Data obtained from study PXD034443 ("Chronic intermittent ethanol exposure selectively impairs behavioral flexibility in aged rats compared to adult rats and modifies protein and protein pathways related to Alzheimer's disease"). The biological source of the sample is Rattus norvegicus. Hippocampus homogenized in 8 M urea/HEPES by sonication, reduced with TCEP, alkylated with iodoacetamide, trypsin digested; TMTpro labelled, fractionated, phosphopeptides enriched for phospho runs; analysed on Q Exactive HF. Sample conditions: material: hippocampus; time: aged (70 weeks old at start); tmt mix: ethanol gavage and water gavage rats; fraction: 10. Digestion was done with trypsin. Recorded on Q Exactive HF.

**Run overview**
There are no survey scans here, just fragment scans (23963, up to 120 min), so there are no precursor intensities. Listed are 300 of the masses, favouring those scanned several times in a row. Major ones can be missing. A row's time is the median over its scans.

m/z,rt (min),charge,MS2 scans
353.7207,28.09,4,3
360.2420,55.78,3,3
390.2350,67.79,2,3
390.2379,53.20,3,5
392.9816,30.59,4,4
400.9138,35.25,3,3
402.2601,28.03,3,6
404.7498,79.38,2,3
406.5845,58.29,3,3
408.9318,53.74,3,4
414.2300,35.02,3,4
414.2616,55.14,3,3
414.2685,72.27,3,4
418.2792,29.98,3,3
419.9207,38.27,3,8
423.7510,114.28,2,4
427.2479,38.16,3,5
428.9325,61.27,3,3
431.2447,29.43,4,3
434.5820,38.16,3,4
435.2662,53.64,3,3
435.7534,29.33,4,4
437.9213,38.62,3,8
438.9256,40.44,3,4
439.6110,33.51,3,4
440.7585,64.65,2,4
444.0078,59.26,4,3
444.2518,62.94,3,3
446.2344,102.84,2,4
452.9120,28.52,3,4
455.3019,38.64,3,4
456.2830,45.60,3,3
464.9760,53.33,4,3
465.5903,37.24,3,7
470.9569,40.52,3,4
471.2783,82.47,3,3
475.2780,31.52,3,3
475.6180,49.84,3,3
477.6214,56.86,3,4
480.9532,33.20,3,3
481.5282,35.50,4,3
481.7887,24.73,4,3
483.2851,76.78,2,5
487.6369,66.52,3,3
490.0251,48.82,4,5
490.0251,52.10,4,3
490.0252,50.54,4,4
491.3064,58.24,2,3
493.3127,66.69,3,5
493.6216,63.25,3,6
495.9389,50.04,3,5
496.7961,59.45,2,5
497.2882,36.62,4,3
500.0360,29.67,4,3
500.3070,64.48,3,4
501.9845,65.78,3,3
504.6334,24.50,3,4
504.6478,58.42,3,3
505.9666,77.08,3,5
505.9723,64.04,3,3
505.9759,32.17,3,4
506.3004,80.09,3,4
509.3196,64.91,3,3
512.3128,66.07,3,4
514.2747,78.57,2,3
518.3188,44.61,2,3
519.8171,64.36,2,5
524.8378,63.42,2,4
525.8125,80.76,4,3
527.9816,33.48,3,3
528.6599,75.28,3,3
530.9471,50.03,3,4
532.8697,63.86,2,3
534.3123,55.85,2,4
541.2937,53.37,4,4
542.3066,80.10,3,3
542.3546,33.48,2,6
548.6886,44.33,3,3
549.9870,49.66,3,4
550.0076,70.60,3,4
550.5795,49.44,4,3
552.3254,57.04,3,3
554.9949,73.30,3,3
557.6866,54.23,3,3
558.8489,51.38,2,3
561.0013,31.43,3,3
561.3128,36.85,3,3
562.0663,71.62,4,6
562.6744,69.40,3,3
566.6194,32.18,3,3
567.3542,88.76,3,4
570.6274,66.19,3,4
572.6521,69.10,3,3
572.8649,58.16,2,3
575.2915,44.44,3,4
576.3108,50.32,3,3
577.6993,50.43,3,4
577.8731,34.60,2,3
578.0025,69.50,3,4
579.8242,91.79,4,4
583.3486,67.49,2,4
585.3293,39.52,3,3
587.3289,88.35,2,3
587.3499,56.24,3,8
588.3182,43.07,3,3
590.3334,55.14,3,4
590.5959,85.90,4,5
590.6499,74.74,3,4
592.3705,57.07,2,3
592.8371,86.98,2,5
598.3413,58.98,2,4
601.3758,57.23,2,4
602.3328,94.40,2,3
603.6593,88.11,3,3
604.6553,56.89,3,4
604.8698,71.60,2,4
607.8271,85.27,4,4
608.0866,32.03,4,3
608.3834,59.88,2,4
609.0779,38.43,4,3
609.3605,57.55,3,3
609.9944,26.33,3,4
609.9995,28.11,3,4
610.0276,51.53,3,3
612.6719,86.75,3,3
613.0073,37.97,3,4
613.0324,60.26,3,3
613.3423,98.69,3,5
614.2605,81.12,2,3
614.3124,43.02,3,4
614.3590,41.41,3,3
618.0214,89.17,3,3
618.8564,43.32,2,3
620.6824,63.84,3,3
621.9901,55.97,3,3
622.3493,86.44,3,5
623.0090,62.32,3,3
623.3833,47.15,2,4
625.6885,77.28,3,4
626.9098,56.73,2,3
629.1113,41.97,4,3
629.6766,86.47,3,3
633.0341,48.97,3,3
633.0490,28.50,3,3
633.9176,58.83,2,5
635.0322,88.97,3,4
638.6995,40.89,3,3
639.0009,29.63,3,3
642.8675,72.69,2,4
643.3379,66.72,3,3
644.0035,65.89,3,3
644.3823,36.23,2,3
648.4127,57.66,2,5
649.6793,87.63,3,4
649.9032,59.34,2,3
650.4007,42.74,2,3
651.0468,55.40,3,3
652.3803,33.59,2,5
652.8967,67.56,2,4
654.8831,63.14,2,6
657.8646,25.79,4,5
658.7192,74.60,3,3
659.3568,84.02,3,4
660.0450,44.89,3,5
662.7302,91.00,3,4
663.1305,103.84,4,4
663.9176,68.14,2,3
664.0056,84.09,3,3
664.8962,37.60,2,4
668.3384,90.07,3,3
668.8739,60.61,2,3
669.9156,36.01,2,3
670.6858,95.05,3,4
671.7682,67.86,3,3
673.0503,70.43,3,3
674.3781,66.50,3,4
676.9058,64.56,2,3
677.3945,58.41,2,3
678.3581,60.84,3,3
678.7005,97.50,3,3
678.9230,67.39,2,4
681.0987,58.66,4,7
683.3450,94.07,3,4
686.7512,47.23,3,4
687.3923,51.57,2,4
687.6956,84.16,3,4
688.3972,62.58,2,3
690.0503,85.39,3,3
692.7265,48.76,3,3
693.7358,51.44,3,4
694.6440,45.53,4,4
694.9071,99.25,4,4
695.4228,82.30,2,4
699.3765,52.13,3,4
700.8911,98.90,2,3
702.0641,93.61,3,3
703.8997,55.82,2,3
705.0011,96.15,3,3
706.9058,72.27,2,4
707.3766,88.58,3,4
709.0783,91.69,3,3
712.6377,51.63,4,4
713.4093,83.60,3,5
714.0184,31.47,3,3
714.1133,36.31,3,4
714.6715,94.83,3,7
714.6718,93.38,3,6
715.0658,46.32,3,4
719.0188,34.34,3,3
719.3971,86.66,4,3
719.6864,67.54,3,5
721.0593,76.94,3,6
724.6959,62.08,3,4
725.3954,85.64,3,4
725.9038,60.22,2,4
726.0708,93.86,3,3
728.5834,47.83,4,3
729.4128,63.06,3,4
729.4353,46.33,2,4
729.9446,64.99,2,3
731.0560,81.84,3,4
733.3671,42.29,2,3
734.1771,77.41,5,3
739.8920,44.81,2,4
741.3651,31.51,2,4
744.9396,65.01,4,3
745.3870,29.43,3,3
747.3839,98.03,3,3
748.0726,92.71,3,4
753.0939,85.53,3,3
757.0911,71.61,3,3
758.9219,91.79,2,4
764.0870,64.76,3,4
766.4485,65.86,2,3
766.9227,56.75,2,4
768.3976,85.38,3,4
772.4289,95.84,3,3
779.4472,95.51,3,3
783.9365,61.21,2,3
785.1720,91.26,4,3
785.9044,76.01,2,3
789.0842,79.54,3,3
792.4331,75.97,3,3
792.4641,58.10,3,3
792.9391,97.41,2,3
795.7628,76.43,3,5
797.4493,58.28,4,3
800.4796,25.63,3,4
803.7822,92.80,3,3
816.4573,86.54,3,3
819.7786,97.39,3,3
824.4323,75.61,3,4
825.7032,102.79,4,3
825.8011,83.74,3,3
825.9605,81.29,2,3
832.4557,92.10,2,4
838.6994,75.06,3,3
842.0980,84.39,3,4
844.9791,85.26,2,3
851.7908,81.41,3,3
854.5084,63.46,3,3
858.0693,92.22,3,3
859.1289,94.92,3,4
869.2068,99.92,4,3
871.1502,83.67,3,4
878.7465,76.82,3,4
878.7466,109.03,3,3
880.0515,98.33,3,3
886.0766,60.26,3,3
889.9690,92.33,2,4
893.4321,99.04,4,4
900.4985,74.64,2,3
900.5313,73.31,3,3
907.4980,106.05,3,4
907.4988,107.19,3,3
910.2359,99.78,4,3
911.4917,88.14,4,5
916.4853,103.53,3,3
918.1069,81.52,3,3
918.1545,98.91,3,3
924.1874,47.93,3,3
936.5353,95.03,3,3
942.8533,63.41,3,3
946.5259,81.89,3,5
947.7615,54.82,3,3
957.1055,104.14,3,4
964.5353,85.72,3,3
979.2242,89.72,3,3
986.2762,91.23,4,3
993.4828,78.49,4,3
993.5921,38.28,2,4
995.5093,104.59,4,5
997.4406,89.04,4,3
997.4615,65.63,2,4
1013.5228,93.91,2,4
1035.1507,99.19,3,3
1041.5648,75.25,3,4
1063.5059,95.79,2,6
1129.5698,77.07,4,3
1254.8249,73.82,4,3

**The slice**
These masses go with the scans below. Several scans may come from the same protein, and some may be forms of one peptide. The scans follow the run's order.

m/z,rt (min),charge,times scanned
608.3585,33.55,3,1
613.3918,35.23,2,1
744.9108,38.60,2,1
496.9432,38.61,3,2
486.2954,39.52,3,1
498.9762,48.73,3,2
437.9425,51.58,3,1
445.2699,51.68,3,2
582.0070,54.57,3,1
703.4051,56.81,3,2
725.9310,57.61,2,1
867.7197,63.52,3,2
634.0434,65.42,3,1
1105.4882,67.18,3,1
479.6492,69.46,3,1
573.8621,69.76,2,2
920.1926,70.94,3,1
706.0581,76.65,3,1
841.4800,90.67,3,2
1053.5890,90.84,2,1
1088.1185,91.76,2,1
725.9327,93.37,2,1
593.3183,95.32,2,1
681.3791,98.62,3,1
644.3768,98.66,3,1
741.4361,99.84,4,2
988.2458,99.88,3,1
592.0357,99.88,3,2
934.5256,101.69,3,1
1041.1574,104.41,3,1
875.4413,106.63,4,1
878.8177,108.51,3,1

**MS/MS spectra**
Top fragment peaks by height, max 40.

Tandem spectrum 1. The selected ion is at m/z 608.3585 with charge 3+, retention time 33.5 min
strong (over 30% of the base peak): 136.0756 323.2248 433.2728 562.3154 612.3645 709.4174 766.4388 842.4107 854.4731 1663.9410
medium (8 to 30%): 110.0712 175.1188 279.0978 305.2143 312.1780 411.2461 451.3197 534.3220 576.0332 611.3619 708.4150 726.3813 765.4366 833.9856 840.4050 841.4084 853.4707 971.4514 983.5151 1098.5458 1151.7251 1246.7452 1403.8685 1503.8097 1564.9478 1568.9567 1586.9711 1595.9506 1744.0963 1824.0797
Candidate: unknown
Several fragments fit a peptide of similar m/z: (+304.21)-QEYDESGPSIVHR [z=3] - y1 at 175.1188 | y2 at 312.1780 | y3 at 411.2461 | b2 at 562.3154 | y5 at 611.3619 | y6 at 708.4150 | y7 at 765.4366 | b4 at 840.4050

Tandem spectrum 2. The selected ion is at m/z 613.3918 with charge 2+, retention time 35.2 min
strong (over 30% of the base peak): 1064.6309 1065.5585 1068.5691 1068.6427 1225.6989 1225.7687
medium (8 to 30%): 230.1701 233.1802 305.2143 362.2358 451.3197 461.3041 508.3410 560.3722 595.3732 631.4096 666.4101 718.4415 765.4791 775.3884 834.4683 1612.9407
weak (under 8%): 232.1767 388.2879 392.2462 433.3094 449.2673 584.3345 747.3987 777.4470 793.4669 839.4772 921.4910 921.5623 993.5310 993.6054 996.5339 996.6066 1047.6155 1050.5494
Candidate: (+304.21)-GVVASGK(+304.21)
How sure: 99%
Protein: MAGUK p55 subfamily member 2 (Mpp2, D3ZAA9)
Assigned peaks: precursor at 1225.7687 | b3 at 560.3722 | y4 at 666.4101 | b2 at 461.3041 | y3 at 595.3732 | b4 at 631.4096 | y1 at 451.3197 | y5 at 765.4791 | whole tag at 305.2143 | b1 at 362.2358 | y2 at 508.3410 | b5 at 718.4415 | a2 at 433.3094

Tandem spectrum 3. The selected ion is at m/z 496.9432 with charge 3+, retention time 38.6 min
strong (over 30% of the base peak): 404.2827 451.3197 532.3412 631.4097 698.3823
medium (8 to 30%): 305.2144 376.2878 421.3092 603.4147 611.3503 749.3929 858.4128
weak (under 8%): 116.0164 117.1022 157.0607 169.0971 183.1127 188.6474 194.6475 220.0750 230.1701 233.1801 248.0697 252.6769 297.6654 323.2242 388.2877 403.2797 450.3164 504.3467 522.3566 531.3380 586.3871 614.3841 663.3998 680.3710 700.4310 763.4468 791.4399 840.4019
Candidate: (+304.21)-VQVC(+57.02)SC(+57.02)K(+304.21)
How sure: 99%
Protein: Cadherin-13 (Cdh13, F1M7X3)
Assigned peaks: b2 at 532.3412 | b1 at 404.2827 | y1 at 451.3197 | y3 at 698.3823 | b3 at 631.4097 | y2 at 611.3503 | whole tag at 305.2144 | a3 at 603.4147 | y4 at 858.4128 | a1 at 376.2878 | a2 at 504.3467 | int. C(+57.02)S-CO at 220.0750 | b4 at 791.4399 | int. C(+57.02)S at 248.0697 | b3-NH3 at 614.3841 | y4-H2O at 840.4019 | y2-NH3++ at 297.6654 | y3-H2O at 680.3710 | a4 at 763.4468

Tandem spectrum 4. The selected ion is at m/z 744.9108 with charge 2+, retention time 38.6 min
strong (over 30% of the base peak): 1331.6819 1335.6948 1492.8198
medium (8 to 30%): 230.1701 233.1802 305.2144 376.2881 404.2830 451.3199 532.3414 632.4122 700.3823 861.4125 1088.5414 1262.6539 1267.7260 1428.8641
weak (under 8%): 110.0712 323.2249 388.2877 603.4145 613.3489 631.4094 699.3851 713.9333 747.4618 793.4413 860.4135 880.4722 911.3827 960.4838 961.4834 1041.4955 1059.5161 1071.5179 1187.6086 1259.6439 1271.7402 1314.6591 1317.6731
The same neutral mass as scan 3, in a different charge state and at about the same time. Recurring here: that scan's b1, b2, b3 and y1.
Candidate: (+304.21)-VQVC(+57.02)SC(+57.02)K(+304.21)
How sure: 90%
Protein: Cadherin-13 (Cdh13, F1M7X3)
Assigned peaks: b1 at 404.2830 | b2 at 532.3414 | whole tag at 305.2144 | a1 at 376.2881 | y1 at 451.3199 | b3 at 631.4094 | a3 at 603.4145

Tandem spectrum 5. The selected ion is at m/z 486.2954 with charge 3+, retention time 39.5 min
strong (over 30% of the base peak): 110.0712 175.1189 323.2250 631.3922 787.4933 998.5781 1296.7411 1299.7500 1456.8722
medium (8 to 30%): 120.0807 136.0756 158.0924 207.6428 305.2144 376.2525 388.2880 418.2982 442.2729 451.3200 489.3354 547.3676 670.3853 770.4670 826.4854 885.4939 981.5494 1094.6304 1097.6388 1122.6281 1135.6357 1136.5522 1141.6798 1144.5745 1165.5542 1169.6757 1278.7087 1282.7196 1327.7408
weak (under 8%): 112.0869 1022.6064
Candidate: (+304.21)-HLDRPVFLR
How sure: 99%
Protein: Parafibromin (Cdc73, Q4V8C8)
Assigned peaks: precursor at 1456.8722 | H immonium at 110.0712 | y5 at 631.3922 | y1 at 175.1189 | y8-NH3 at 998.5781 | y6 at 787.4933 | b1 at 442.2729 | y7-NH3 at 885.4939 | whole tag at 305.2144 | F immonium at 120.0807 | b7 at 1169.6757 | y6-NH3 at 770.4670 | a7 at 1141.6798 | b4 at 826.4854 | y1-NH3 at 158.0924 | b3 at 670.3853 | b6 at 1022.6064 | R-NH3 immonium at 112.0869

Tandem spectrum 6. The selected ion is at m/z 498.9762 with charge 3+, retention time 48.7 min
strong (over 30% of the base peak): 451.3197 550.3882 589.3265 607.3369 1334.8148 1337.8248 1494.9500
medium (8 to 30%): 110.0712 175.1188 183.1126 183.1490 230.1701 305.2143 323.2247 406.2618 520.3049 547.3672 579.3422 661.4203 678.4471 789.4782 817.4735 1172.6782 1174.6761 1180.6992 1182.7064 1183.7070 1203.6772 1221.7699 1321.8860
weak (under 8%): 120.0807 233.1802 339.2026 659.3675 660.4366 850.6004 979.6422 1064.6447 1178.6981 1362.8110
Candidate: (+304.21)-TNSPLQVK(+304.21)
How sure: 99%
Protein: Contactin associated protein 2 (Cntnap2, A0A8I6GH02)
Assigned peaks: b3 at 607.3369 | y1 at 451.3197 | b3-H2O at 589.3265 | y2 at 550.3882 | b2 at 520.3049 | b5 at 817.4735 | y3 at 678.4471 | y3-NH3 at 661.4203 | a3 at 579.3422 | whole tag at 305.2143 | b1 at 406.2618 | a5 at 789.4782 | y3-H2O at 660.4366 | int. PLQ at 339.2026

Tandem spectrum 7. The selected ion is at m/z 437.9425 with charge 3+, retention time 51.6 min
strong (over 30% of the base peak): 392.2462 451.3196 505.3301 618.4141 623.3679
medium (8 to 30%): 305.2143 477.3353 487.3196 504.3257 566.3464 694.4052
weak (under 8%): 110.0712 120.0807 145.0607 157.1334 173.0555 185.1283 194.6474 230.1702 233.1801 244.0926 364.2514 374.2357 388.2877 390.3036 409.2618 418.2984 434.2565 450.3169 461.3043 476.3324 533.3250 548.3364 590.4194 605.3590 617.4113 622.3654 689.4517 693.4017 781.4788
Candidate: (+304.21)-SILAGDK(+304.21)
How sure: 99%
Protein: Serine/threonine-protein kinase PAK 1 (Pak1, P35465)
Assigned peaks: b2 at 505.3301 | b3 at 618.4141 | b1 at 392.2462 | y1 at 451.3196 | y3 at 623.3679 | y2 at 566.3464 | y4 at 694.4052 | a2 at 477.3353 | whole tag at 305.2143 | b2-H2O at 487.3196 | a3 at 590.4194 | b4 at 689.4517 | int. GD at 173.0555 | int. GD-CO at 145.0607 | int. LA-CO at 157.1334 | y2-H2O at 548.3364 | int. AGD at 244.0926 | a1 at 364.2514 | int. LA at 185.1283 | y3-H2O at 605.3590

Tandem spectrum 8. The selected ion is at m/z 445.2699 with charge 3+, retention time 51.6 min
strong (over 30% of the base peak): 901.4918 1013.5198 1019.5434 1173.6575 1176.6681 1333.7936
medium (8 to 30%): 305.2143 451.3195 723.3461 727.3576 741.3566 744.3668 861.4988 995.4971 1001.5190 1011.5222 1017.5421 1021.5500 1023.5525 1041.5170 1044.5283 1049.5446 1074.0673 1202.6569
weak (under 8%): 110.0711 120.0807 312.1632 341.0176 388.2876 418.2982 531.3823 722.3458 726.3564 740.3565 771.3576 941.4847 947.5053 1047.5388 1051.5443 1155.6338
Candidate: unassigned

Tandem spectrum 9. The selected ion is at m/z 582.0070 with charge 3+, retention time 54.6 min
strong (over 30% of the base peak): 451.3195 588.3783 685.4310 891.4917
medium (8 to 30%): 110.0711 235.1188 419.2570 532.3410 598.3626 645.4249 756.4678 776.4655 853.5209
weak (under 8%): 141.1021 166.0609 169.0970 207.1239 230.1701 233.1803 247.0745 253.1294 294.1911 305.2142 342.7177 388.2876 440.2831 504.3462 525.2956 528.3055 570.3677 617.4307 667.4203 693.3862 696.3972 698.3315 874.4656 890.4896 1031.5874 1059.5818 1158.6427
Candidate: (+304.21)-NLLMDPAPHK(+304.21)
How sure: 99%
Protein: Microtubule-associated protein 1S (Map1s, P0C5W1)
Assigned peaks: y3 at 685.4310 | y2 at 588.3783 | b5 at 891.4917 | y1 at 451.3195 | b2 at 532.3410 | b3 at 645.4249 | y5 at 853.5209 | int. PH at 235.1188 | b1 at 419.2570 | H immonium at 110.0711 | b4 at 776.4655 | y4 at 756.4678 | int. PA-CO at 141.1021 | whole tag at 305.2142 | b7 at 1059.5818 | int. PH-CO at 207.1239 | int. PA at 169.0970 | a2 at 504.3462 | y3-H2O at 667.4203 | y2-H2O at 570.3677 | a3 at 617.4307 | int. MD at 247.0745 | b5-NH3 at 874.4656 | a7 at 1031.5874

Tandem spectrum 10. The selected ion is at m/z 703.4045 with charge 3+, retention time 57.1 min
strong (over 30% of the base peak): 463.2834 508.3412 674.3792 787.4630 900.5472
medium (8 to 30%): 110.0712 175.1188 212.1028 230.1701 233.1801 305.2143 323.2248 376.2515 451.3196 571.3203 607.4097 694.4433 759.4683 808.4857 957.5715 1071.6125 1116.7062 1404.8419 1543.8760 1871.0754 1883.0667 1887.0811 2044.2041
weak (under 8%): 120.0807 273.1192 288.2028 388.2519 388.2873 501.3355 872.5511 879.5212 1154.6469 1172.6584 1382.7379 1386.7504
Candidate: (+304.21)-ASPNLIGNTGANSVGK(+304.21)
How sure: 99%
Protein: Myocyte-specific enhancer factor 2A (Mef2a, Q2MJT0)
Assigned peaks: b4 at 674.3792 | b5 at 787.4630 | y2 at 508.3412 | b6 at 900.5472 | b2 at 463.2834 | y3 at 607.4097 | y1 at 451.3196 | b7 at 957.5715 | a5 at 759.4683 | y4 at 694.4433 | whole tag at 305.2143 | y5 at 808.4857 | b1 at 376.2515 | b8 at 1071.6125 | int. PN at 212.1028 | a6 at 872.5511 | b9 at 1172.6584 | int. GNT at 273.1192 | y6 at 879.5212 | b9-H2O at 1154.6469

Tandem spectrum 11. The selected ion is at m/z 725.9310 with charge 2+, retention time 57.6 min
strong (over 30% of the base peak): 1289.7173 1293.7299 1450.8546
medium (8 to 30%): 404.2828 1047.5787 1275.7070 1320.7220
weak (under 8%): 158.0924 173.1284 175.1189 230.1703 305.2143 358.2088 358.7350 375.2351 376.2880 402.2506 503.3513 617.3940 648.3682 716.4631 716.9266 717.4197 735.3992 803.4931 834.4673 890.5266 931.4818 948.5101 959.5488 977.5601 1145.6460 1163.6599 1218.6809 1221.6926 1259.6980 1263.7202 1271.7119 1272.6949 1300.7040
Candidate: (+304.21)-VVNVSSSVSLR
How sure: 99%
Protein: Carbonyl reductase [NADPH] 1 (Cbr1, P47727)
Assigned peaks: precursor at 1450.8546 | y10 at 1047.5787 | b1 at 404.2828 | y1 at 175.1189 | y9 at 948.5101 | b3 at 617.3940 | a1 at 376.2880 | b9-H2O at 1145.6460 | y7 at 735.3992 | b2 at 503.3513 | b4 at 716.4631 | whole tag at 305.2143 | precursor-H2O++ at 716.9266 | b7-H2O at 959.5488 | precursor-NH3++ at 717.4197 | y8 at 834.4673 | b7 at 977.5601 | b9 at 1163.6599 | y9-NH3 at 931.4818 | b5 at 803.4931 | y6 at 648.3682 | y3-NH3 at 358.2088 | y1-NH3 at 158.0924 | y3 at 375.2351 | b6 at 890.5266

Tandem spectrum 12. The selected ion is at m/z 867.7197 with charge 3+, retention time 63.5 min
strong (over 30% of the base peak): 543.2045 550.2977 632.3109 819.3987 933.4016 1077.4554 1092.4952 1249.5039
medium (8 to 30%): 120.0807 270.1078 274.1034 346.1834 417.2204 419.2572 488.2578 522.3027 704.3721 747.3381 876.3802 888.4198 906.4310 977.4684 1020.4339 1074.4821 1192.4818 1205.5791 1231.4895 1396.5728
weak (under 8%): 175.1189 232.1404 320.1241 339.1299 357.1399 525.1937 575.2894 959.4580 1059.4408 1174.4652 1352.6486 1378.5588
Candidate: (+304.21)-NMPGDSADLFGDGSGEDGSAANGR
How sure: 99%
Protein: Caytaxin (Atcay, Q1M168)
Assigned peaks: b8 at 1092.4952 | b2 at 550.2977 | y14 at 1249.5039 | y7 at 632.3109 | y12 at 1077.4554 | b5 at 819.3987 | y10 at 933.4016 | int. PGDSAD at 543.2045 | F immonium at 120.0807 | y8 at 747.3381 | b9 at 1205.5791 | y15 at 1396.5728 | b1 at 419.2572 | b6 at 906.4310 | y11 at 1020.4339 | y13 at 1192.4818 | y14-H2O at 1231.4895 | b6-H2O at 888.4198 | int. PGD at 270.1078 | a2 at 522.3027 | y4 at 417.2204 | y5 at 488.2578 | y9 at 876.3802 | b4 at 704.3721 | b7 at 977.4684 | y3 at 346.1834 | b8-H2O at 1074.4821 | int. DSA at 274.1034 | y12-H2O at 1059.4408 | y2 at 232.1404 | y15-H2O at 1378.5588 | b10 at 1352.6486 | b7-H2O at 959.4580 | y6 at 575.2894 | y1 at 175.1189 | int. PGDS at 357.1399 | y13-H2O at 1174.4652 | int. FGD at 320.1241

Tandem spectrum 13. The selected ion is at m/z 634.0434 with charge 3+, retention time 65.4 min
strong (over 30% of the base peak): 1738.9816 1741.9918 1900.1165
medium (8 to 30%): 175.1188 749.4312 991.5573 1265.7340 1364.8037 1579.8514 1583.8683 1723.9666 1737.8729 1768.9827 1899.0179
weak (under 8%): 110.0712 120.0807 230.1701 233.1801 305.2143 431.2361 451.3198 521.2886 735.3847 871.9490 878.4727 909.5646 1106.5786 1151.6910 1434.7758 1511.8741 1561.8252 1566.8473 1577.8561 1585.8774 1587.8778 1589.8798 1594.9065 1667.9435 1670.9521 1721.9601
Candidate: (+304.21)-GK(+304.21)DIENVFTIR
How sure: 99%
Protein: Apoptosis-inducing factor 3 (Aifm3, A0A8I6A793)
Assigned peaks: precursor at 1900.1165 | y8 at 991.5573 | y6 at 749.4312 | b6 at 1265.7340 | y1 at 175.1188 | b7 at 1364.8037 | b9-H2O at 1594.9065 | b3 at 909.5646 | F immonium at 120.0807 | whole tag at 305.2143 | b5 at 1151.6910 | y9 at 1106.5786 | y7 at 878.4727 | b8 at 1511.8741

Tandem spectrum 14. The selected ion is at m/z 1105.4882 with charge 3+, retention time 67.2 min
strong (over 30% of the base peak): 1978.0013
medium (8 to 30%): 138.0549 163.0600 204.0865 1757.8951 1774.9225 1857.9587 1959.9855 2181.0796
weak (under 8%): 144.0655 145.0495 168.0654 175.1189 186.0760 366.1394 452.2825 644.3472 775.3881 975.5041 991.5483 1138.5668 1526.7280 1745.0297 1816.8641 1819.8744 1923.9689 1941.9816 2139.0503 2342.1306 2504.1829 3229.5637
Candidate: no reliable match

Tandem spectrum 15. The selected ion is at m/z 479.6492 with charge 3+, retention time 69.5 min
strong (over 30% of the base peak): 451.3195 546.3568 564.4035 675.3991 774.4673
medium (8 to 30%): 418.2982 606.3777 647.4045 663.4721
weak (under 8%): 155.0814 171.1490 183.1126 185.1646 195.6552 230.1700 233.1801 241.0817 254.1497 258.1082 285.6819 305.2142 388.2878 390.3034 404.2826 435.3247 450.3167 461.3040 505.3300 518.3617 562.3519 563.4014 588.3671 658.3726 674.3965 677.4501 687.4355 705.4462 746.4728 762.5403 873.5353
Candidate: (+304.21)-LQEVVLK(+304.21)
How sure: 99%
Protein: Apoptosis-inducing factor 3 (Aifm3, A0A8I6A793)
Assigned peaks: b3 at 675.3991 | y2 at 564.4035 | y1 at 451.3195 | b4 at 774.4673 | b2 at 546.3568 | b1 at 418.2982 | y3 at 663.4721 | a3 at 647.4045 | b5 at 873.5353 | a4 at 746.4728 | whole tag at 305.2142 | a1 at 390.3034 | a2 at 518.3617 | b3-NH3 at 658.3726 | y4 at 762.5403 | int. QE at 258.1082

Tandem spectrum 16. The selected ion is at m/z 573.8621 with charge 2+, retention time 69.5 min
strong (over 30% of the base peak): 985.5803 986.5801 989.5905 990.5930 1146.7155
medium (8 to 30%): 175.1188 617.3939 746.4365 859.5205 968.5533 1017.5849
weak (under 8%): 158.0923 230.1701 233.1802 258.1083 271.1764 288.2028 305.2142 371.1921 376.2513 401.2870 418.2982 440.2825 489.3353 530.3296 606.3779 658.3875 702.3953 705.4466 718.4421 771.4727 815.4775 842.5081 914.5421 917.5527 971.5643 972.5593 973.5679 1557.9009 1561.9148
Candidate: (+304.21)-ALQELLR
How sure: 50%
Next best: (+304.21)-ALQEIIR, 50%
The sequence fits with Ile and with Leu.
Protein: MAGUK p55 subfamily member 2 (Mpp2, D3ZAA9)
Assigned peaks for the leading candidate: precursor at 1146.7155 | b4 at 746.4365 | y1 at 175.1188 | b5 at 859.5205 | b3 at 617.3939 | y3 at 401.2870 | b2 at 489.3353 | b1 at 376.2513 | y6 at 771.4727 | y2-NH3 at 271.1764 | y1-NH3 at 158.0923 | whole tag at 305.2142 | y5 at 658.3875 | a4 at 718.4421 | y2 at 288.2028 | y4 at 530.3296

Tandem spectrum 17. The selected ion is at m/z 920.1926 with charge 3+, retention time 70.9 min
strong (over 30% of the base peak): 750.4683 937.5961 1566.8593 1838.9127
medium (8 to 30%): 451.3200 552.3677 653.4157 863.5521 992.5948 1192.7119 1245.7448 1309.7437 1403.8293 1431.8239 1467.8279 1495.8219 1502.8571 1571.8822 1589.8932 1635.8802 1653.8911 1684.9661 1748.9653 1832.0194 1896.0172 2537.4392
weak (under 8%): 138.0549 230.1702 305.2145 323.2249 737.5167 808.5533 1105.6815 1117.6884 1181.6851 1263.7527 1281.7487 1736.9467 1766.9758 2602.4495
Candidate: (+304.21)-K(+304.21)AEPM(+15.99)QWASLELPTTK(+304.21)
How sure: 99%
Protein: Cysteine and histidine-rich domain-containing protein 1 (Chordc1, D4A4T9)
Assigned peaks: y4 at 750.4683 | b3 at 937.5961 | b8 at 1566.8593 | b11 at 1896.0172 | b6 at 1309.7437 | b9 at 1653.8911 | b11-CH4SO at 1832.0194 | b7 at 1495.8219 | y1 at 451.3200 | y5 at 863.5521 | b8-CH4SO at 1502.8571 | b9-CH4SO at 1589.8932 | y9-H2O at 1245.7448 | a7 at 1467.8279 | b9-H2O at 1635.8802 | y10-H2O at 1431.8239 | b10-H2O at 1748.9653 | y2 at 552.3677 | y6 at 992.5948 | y8 at 1192.7119 | y3 at 653.4157 | b10 at 1766.9758 | b5 at 1181.6851 | whole tag at 305.2145 | b1 at 737.5167 | b2 at 808.5533 | a6 at 1281.7487 | b5-CH4SO at 1117.6884 | y9 at 1263.7527 | y7 at 1105.6815

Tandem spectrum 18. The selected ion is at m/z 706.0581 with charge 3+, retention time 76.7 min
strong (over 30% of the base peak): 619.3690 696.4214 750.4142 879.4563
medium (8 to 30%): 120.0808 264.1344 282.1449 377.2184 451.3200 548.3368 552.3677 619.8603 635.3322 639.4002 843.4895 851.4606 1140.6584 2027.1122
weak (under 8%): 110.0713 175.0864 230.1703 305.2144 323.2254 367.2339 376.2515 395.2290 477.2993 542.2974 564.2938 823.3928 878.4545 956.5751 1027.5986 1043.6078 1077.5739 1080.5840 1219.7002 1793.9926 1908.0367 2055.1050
Candidate: (+304.21)-ATAAMEPPSLFGSTK(+304.21)
How sure: 99%
Protein: Nuclear pore complex protein Nup50 (Nup50, O08587)
Assigned peaks: b6 at 879.4563 | b4 at 619.3690 | b5 at 750.4142 | y4 at 696.4214 | y5 at 843.4895 | y1 at 451.3200 | F immonium at 120.0808 | int. PPS-H2O at 264.1344 | b3 at 548.3368 | y2 at 552.3677 | y8 at 1140.6584 | y3 at 639.4002 | int. PPS at 282.1449 | a6 at 851.4606 | int. PPSL at 395.2290 | b1 at 376.2515 | whole tag at 305.2144 | b2 at 477.2993 | y9-H2O at 1219.7002 | y7 at 1043.6078 | y6 at 956.5751 | int. PPSLF at 542.2974

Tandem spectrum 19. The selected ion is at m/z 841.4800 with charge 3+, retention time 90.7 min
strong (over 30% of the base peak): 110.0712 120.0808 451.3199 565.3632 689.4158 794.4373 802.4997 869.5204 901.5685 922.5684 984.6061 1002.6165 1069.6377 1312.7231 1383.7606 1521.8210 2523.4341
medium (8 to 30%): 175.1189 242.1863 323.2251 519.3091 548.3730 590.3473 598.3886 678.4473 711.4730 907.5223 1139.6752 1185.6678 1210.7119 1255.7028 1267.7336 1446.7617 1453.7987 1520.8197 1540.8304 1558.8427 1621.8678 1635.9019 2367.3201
Candidate: (+304.21)-VDAVLVTHAGADSLPGLNSLLR
How sure: 99%
Protein: Microtubule-associated protein 1S (Map1s, P0C5W1)
Assigned peaks: y13 at 1312.7231 | H immonium at 110.0712 | y8 at 869.5204 | b4 at 689.4158 | b5 at 802.4997 | y14 at 1383.7606 | y10 at 1069.6377 | b7 at 1002.6165 | b6 at 901.5685 | b7-H2O at 984.6061 | y15 isotope at 1521.8210 | b3 at 590.3473 | b12 at 1453.7987 | y15 at 1520.8197 | b9 at 1210.7119 | y12 at 1255.7028 | y16 at 1621.8678 | b10 at 1267.7336 | b2 at 519.3091 | b8 at 1139.6752 | b13 at 1540.8304 | y1 at 175.1189 | b14-H2O at 1635.9019

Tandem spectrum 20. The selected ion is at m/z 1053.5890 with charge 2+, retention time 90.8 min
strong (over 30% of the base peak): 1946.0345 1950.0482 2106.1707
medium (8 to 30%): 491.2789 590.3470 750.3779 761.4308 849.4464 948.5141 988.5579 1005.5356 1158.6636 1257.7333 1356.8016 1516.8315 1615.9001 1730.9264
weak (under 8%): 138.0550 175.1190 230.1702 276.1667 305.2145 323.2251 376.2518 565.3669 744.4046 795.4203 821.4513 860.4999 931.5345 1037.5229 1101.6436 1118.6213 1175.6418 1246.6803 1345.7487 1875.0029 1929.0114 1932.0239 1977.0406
Candidate: (+304.21)-ADVC(+57.02)VVGIGAVPATGFLR
How sure: 99%
Protein: Apoptosis-inducing factor 3 (Aifm3, A0A8I6A793)
Assigned peaks: precursor at 2106.1707 | y12 at 1158.6636 | y16 at 1615.9001 | b2 at 491.2789 | y13 at 1257.7333 | y7 at 761.4308 | y10 at 988.5579 | b4 at 750.3779 | b5 at 849.4464 | y15 at 1516.8315 | b6 at 948.5141 | b7 at 1005.5356 | y17 at 1730.9264 | b3 at 590.3470 | y14 at 1356.8016 | b8 at 1118.6213 | b1 at 376.2518 | b11 at 1345.7487 | y1 at 175.1190 | y7-NH3 at 744.4046 | b10 at 1246.6803 | b9 at 1175.6418 | y11 at 1101.6436 | a5 at 821.4513 | whole tag at 305.2145 | y8 at 860.4999 | y9 at 931.5345

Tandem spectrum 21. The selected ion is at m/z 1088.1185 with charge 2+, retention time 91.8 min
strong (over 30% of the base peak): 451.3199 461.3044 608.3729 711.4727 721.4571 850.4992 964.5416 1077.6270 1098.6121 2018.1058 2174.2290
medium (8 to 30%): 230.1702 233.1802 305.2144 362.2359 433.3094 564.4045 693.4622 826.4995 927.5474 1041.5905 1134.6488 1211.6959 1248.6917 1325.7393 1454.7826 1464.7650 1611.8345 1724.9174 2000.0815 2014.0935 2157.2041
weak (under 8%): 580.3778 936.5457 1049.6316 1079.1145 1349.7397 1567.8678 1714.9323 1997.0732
Candidate: (+304.21)-GVFLENLGNTDFIK(+304.21)
How sure: 99%
Protein: Contactin associated protein 2 (Cntnap2, A0A8I6GH02)
Assigned peaks: y1 at 451.3199 | b6 at 964.5416 | y3 at 711.4727 | b3 at 608.3729 | b5 at 850.4992 | y7 at 1098.6121 | b4 at 721.4571 | b2 at 461.3044 | b7 at 1077.6270 | b11 at 1464.7650 | y2 at 564.4045 | b1 at 362.2359 | y9 at 1325.7393 | y5 at 927.5474 | y4 at 826.4995 | y8 at 1211.6959 | a2 at 433.3094 | b9 at 1248.6917 | whole tag at 305.2144 | b12 at 1611.8345 | b8 at 1134.6488 | b13 at 1724.9174 | y6 at 1041.5905 | y10 at 1454.7826 | y3-H2O at 693.4622 | precursor-H2O++ at 1079.1145 | b10 at 1349.7397 | a7 at 1049.6316 | y12 at 1714.9323 | a3 at 580.3778 | y11 at 1567.8678 | a6 at 936.5457

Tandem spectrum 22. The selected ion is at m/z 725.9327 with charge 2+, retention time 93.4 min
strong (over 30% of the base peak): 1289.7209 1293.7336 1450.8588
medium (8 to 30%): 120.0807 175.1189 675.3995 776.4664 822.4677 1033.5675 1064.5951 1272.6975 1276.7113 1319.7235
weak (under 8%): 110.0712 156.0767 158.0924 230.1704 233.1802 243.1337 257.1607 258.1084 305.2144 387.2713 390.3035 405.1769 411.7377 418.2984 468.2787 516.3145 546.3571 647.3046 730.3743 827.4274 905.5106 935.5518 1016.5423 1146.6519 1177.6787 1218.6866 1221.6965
Candidate: (+304.21)-IQEFIELVR
How sure: 99%
Protein: E3 ubiquitin-protein transferase MAEA (Maea, Q5RKJ1)
Assigned peaks: precursor at 1450.8588 | y1 at 175.1189 | b4 at 822.4677 | y8 at 1033.5675 | b6 at 1064.5951 | b3 at 675.3995 | F immonium at 120.0807 | y6 at 776.4664 | b1 at 418.2984 | y3 at 387.2713 | whole tag at 305.2144 | a1 at 390.3035 | b5 at 935.5518 | y7 at 905.5106 | b2 at 546.3571 | int. QEF at 405.1769 | b7 at 1177.6787 | y8-NH3 at 1016.5423 | y2-NH3 at 257.1607 | y1-NH3 at 158.0924 | y4 at 516.3145

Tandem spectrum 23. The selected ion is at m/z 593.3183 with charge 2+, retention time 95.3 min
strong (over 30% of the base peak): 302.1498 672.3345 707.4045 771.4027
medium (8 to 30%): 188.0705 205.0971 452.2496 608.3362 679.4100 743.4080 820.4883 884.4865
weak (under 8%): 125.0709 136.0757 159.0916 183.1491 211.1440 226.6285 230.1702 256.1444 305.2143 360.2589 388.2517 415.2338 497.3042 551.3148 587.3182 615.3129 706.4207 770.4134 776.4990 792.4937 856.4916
Candidate: none found

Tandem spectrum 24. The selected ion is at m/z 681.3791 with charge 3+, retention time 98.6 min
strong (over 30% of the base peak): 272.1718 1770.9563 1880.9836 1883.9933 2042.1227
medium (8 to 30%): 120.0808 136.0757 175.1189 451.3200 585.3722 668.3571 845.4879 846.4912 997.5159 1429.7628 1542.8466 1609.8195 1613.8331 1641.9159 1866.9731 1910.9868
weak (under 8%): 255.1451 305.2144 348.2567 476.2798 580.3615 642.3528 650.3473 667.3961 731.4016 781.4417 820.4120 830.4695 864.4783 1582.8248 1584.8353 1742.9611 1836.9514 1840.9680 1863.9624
Candidate: no peptide assigned

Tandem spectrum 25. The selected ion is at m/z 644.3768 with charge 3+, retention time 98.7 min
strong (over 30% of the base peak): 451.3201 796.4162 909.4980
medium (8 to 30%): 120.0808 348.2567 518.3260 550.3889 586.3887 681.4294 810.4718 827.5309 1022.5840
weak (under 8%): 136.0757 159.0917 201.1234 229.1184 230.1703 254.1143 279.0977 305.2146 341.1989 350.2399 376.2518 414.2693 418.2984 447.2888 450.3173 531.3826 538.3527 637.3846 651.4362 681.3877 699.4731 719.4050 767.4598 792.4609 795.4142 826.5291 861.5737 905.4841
Candidate: (+304.21)-AAAYDLLVEMVK(+304.21)
How sure: 99%
Protein: Ubiquitin carboxyl-terminal hydrolase 34 (Usp34, A0A8I5ZVK3)
Assigned peaks: b5 at 796.4162 | b6 at 909.4980 | y1 at 451.3201 | y2 at 550.3889 | b7 at 1022.5840 | b3 at 518.3260 | y4 at 810.4718 | y3 at 681.4294 | a1 at 348.2567 | Y immonium at 136.0757 | int. YD at 279.0977 | int. DL at 229.1184 | b2 at 447.2888 | b4 at 681.3877 | whole tag at 305.2146 | y4-H2O at 792.4609 | b1 at 376.2518 | int. DL-CO at 201.1234

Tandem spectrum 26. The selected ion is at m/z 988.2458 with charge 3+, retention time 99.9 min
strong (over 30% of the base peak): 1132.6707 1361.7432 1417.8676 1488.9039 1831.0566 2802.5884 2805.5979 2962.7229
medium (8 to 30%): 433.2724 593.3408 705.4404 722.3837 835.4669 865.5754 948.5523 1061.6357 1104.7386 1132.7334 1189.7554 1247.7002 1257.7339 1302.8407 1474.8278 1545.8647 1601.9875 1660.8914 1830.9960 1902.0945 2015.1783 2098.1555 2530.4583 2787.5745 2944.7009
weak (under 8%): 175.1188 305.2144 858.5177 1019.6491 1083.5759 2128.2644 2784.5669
Candidate: (+304.21)-QK(+304.21)PGIGLDAINDALLLEAAIYR
How sure: 99%
Protein: Farnesyl pyrophosphate synthase (Fdps, P05369)
Assigned peaks: precursor at 2962.7229 | b8 at 1417.8676 | b9 at 1488.9039 | y10 at 1132.6707 | y12 at 1361.7432 | b12 at 1831.0566 | b13 at 1902.0945 | b2 at 865.5754 | b10 at 1601.9875 | y8 at 948.5523 | y14 at 1545.8647 | y7 at 835.4669 | b14 at 2015.1783 | b5 at 1132.7334 | y5 at 593.3408 | b6 at 1189.7554 | y9 at 1061.6357 | y11 at 1247.7002 | y20 at 2098.1555 | y6 at 722.3837 | a5 at 1104.7386 | b7 at 1302.8407 | y17 at 1830.9960 | y13 at 1474.8278 | y21 at 2530.4583 | b1 at 433.2724 | y15 at 1660.8914 | b11++ at 858.5177 | b15 at 2128.2644 | b4 at 1019.6491 | y1 at 175.1188 | whole tag at 305.2144

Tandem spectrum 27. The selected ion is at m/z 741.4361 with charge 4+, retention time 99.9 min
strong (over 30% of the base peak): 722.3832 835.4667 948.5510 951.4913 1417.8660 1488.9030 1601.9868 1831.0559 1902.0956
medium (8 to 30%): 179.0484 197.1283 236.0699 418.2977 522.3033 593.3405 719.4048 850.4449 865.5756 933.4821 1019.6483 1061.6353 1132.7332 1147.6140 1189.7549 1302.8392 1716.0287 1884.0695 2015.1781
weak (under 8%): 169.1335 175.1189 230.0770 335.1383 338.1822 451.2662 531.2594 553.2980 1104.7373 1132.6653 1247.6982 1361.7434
The same neutral mass as scan 26, at another charge and at about the same time. Shared peaks include that scan's y5, y6, y7, y8, y9, y10, y11 and y12.
Candidate: (+304.21)-QK(+304.21)PGIGLDAINDALLLEAAIYR
How sure: 99%
Protein: Farnesyl pyrophosphate synthase (Fdps, P05369)
Assigned peaks: b9 at 1488.9030 | b8 at 1417.8660 | b12 at 1831.0559 | y7 at 835.4667 | b13 at 1902.0956 | b10 at 1601.9868 | y6 at 722.3832 | y8 at 948.5510 | b2 at 865.5756 | b5 at 1132.7332 | y5 at 593.3405 | b6 at 1189.7549 | b7 at 1302.8392 | b14 at 2015.1781 | y9 at 1061.6353 | y4 at 522.3033 | b4 at 1019.6483 | b11 at 1716.0287 | b13-H2O at 1884.0695 | y12 at 1361.7434 | y1 at 175.1189 | y3 at 451.2662 | int. PGIGLD at 553.2980 | a5 at 1104.7373 | y2 at 338.1822 | int. ND at 230.0770 | y11 at 1247.6982 | y10 at 1132.6653

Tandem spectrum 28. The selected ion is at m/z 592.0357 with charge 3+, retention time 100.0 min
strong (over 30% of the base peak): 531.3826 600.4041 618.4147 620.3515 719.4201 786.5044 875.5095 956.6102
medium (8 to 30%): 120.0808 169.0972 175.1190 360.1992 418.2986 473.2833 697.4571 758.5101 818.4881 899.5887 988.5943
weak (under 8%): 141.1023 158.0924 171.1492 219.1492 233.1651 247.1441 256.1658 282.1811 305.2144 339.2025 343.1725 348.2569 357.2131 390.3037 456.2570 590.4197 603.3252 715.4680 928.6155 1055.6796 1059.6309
Candidate: (+304.21)-LLSPALGVVFLNAR
How sure: 99%
Protein: Microtubule-associated protein 1S (Map1s, P0C5W1)
Assigned peaks: b5 at 786.5044 | y8 at 875.5095 | y6 at 719.4201 | b3 at 618.4147 | y5 at 620.3515 | b3-H2O at 600.4041 | b7 at 956.6102 | b2 at 531.3826 | b1 at 418.2986 | y4 at 473.2833 | y7 at 818.4881 | y9 at 988.5943 | b6 at 899.5887 | a5 at 758.5101 | b4-H2O at 697.4571 | F immonium at 120.0808 | y3 at 360.1992 | y1 at 175.1190 | int. PA at 169.0972 | y3-NH3 at 343.1725 | int. PA-CO at 141.1023 | y10 at 1059.6309 | b4 at 715.4680 | a1 at 390.3037 | b8 at 1055.6796 | int. VF at 247.1441 | int. VF-CO at 219.1492 | int. GVV at 256.1658 | a7 at 928.6155 | y5-NH3 at 603.3252 | y1-NH3 at 158.0924 | whole tag at 305.2144 | a3 at 590.4197 | int. PALG at 339.2025 | y4-NH3 at 456.2570 | int. PAL at 282.1811

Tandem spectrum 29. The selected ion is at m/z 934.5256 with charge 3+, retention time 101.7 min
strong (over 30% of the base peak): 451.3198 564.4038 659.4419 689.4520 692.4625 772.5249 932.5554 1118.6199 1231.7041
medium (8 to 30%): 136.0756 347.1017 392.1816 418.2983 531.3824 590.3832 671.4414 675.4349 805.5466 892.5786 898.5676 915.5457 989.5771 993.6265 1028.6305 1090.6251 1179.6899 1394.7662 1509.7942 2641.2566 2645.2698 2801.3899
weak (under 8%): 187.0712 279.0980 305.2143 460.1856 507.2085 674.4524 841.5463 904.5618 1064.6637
Candidate: (+304.21)-ILQLC(+57.02)GELYDLDATSLQLK(+304.21)
How sure: 99%
Protein: cGMP-dependent 3',5'-cyclic phosphodiesterase (Pde2a, Q01062)
Assigned peaks: b7 at 1118.6199 | b4 at 772.5249 | y1 at 451.3198 | b3 at 659.4419 | b8 at 1231.7041 | y2 at 564.4038 | b5 at 932.5554 | y3 at 692.4625 | y5 at 892.5786 | b1 at 418.2983 | y4 at 805.5466 | b6 at 989.5771 | b2 at 531.3824 | b10 at 1509.7942 | y6 at 993.6265 | y3-NH3 at 675.4349 | b9 at 1394.7662 | Y immonium at 136.0756 | int. C(+57.02)GE at 347.1017 | int. LYD at 392.1816 | y8 at 1179.6899 | a7 at 1090.6251 | y7 at 1064.6637 | int. LC(+57.02)GE at 460.1856 | y3-H2O at 674.4524 | whole tag at 305.2143 | int. YDLD at 507.2085 | int. GE at 187.0712 | int. YD at 279.0980 | a5 at 904.5618

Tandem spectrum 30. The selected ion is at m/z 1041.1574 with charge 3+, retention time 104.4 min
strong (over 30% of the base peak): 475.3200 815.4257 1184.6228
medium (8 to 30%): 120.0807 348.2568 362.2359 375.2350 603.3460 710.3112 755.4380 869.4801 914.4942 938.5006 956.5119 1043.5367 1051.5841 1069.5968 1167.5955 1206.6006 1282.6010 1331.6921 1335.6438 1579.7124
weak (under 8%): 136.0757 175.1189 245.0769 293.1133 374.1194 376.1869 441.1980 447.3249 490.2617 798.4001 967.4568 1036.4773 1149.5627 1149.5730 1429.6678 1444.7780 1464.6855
Candidate: (+304.21)-GLPS(+79.97)NNSLDFLDEEYEVPDLDVTR
How sure: 98%
Protein: cGMP-dependent 3',5'-cyclic phosphodiesterase (Pde2a, Q01062)
Assigned peaks: y7 at 815.4257 | b2 at 475.3200 | b9-H3PO4 at 1184.6228 | y8 at 914.4942 | y10 at 1206.6006 | y5 at 603.3460 | y9 at 1043.5367 | b7-H3PO4 at 956.5119 | b6-H3PO4 at 869.4801 | y13 at 1579.7124 | y3 at 375.2350 | F immonium at 120.0807 | b10-H3PO4 at 1331.6921 | y11 at 1335.6438 | b9 at 1282.6010 | b5-H3PO4 at 755.4380 | b1 at 362.2359 | b8-H3PO4 at 1069.5968 | y12 at 1464.6855 | a2 at 447.3249 | y1 at 175.1189 | int. EY at 293.1133 | Y immonium at 136.0757 | int. DEE at 374.1194 | int. EVPD at 441.1980 | b7-H2O at 1036.4773 | b11-H3PO4 at 1444.7780 | y4 at 490.2617 | b6 at 967.4568 | b8-H2O at 1149.5627 | int. DE at 245.0769 | int. LDF at 376.1869 | b10 at 1429.6678 | y7-NH3 at 798.4001

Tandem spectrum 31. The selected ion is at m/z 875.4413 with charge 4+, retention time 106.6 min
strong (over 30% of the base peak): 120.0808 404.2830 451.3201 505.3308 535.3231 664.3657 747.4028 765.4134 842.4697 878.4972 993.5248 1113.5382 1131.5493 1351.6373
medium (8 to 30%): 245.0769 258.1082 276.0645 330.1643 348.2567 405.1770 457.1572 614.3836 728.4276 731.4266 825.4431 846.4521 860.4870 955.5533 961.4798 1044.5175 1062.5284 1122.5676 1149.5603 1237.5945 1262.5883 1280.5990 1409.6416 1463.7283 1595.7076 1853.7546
Candidate: (+304.21)-SLPEDDTSMAILSMLQDMNFINNYK(+304.21)
How sure: 99%
Protein: cGMP-dependent 3',5'-cyclic phosphodiesterase (Pde2a, Q01062)
Assigned peaks: b8-H2O at 1131.5493 | F immonium at 120.0808 | b2 at 505.3308 | y1 at 451.3201 | b10 at 1351.6373 | y4 at 842.4697 | b7 at 1062.5284 | b8 at 1149.5603 | b6 at 961.4798 | y2 at 614.3836 | b9-H2O at 1262.5883 | y3 at 728.4276 | int. ED at 245.0769 | b7-H2O at 1044.5175 | y5 at 955.5533 | b4 at 731.4266 | b5 at 846.4521 | y4-NH3 at 825.4431 | b9 at 1280.5990 | int. PEDD at 457.1572

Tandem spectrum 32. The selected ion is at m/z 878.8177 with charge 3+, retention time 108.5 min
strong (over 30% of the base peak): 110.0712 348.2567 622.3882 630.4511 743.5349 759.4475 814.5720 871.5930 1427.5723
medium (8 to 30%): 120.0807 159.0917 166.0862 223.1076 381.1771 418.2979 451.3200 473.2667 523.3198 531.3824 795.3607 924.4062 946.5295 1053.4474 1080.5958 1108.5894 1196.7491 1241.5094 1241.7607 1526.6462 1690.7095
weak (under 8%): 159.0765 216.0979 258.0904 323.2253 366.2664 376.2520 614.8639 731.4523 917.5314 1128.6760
Candidate: (+304.21)-LLVLAGPC(+57.02)LEETGELLLQTGGF
How sure: 99%
Protein: Microtubule-associated protein 1S (Map1s, P0C5W1)
Assigned peaks: b5 at 814.5720 | b4 at 743.5349 | b6 at 871.5930 | b3 at 630.4511 | F immonium at 120.0807 | b2 at 531.3824 | b1 at 418.2979 | y1 at 166.0862 | y4 at 381.1771 | y2 at 223.1076 | b9 at 1241.7607 | b8 at 1128.6760 | int. TGG at 216.0979

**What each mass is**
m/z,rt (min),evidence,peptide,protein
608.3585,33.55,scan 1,unknown,-
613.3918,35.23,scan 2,(+304.21)-GVVASGK(+304.21),Mpp2
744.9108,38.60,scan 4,(+304.21)-VQVC(+57.02)SC(+57.02)K(+304.21),Cdh13
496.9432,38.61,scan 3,(+304.21)-VQVC(+57.02)SC(+57.02)K(+304.21),Cdh13
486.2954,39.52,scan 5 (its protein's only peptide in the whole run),(+304.21)-HLDRPVFLR,Cdc73 (rests on one peptide)
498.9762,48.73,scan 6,(+304.21)-TNSPLQVK(+304.21),Cntnap2
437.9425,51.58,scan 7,(+304.21)-SILAGDK(+304.21),Pak1
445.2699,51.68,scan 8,unknown,-
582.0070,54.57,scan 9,(+304.21)-NLLMDPAPHK(+304.21),Map1s
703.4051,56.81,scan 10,(+304.21)-ASPNLIGNTGANSVGK(+304.21),Mef2a
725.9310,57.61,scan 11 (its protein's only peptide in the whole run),(+304.21)-VVNVSSSVSLR,Cbr1 (rests on one peptide)
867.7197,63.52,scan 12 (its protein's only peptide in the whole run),(+304.21)-NMPGDSADLFGDGSGEDGSAANGR,Atcay (rests on one peptide)
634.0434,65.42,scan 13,(+304.21)-GK(+304.21)DIENVFTIR,Aifm3
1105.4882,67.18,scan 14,unknown,-
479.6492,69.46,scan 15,(+304.21)-LQEVVLK(+304.21),Aifm3
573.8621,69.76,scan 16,(+304.21)-ALQELLR (I or L uncertain),Mpp2
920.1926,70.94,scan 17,(+304.21)-K(+304.21)AEPM(+15.99)QWASLELPTTK(+304.21),Chordc1
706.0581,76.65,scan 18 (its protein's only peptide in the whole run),(+304.21)-ATAAMEPPSLFGSTK(+304.21),Nup50 (rests on one peptide)
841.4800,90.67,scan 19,(+304.21)-VDAVLVTHAGADSLPGLNSLLR,Map1s
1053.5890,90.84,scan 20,(+304.21)-ADVC(+57.02)VVGIGAVPATGFLR,Aifm3
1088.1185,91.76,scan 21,(+304.21)-GVFLENLGNTDFIK(+304.21),Cntnap2
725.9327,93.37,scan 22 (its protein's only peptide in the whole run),(+304.21)-IQEFIELVR,Maea (rests on one peptide)
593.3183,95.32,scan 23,unknown,-
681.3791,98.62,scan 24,unknown,-
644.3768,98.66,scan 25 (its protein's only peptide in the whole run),(+304.21)-AAAYDLLVEMVK(+304.21),Usp34 (rests on one peptide)
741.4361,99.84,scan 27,(+304.21)-QK(+304.21)PGIGLDAINDALLLEAAIYR,Fdps
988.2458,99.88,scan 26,(+304.21)-QK(+304.21)PGIGLDAINDALLLEAAIYR,Fdps
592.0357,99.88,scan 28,(+304.21)-LLSPALGVVFLNAR,Map1s
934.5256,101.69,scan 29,(+304.21)-ILQLC(+57.02)GELYDLDATSLQLK(+304.21),Pde2a
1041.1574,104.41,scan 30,(+304.21)-GLPS(+79.97)NNSLDFLDEEYEVPDLDVTR,Pde2a
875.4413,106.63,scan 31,(+304.21)-SLPEDDTSMAILSMLQDMNFINNYK(+304.21),Pde2a
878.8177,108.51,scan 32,(+304.21)-LLVLAGPC(+57.02)LEETGELLLQTGGF,Map1s

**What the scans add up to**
- Scans 2 and 16: 2 peptides of MAGUK p55 subfamily member 2 (Mpp2, D3ZAA9). These scans cover residues 199-205 and 436-442 of its 552 residues.
- Scans 6 and 21: 2 peptides of Contactin associated protein 2 (Cntnap2, A0A8I6GH02). These scans cover residues 484-491 and 834-847 of its 1332 residues.
- Scans 9, 19, 28 and 32: 4 peptides of Microtubule-associated protein 1S (Map1s, P0C5W1). These scans cover residues 107-138, 278-299 and 322-335 of its 972 residues.
- Scans 13, 15 and 20: 3 peptides of Apoptosis-inducing factor 3 (Aifm3, A0A8I6A793). These scans cover residues 307-317, 406-412 and 419-436 of its 597 residues.
- Scans 29, 30 and 31: 3 peptides of cGMP-dependent 3',5'-cyclic phosphodiesterase (Pde2a, Q01062). These scans cover residues 217-235, 597-621 and 894-917 of its 928 residues.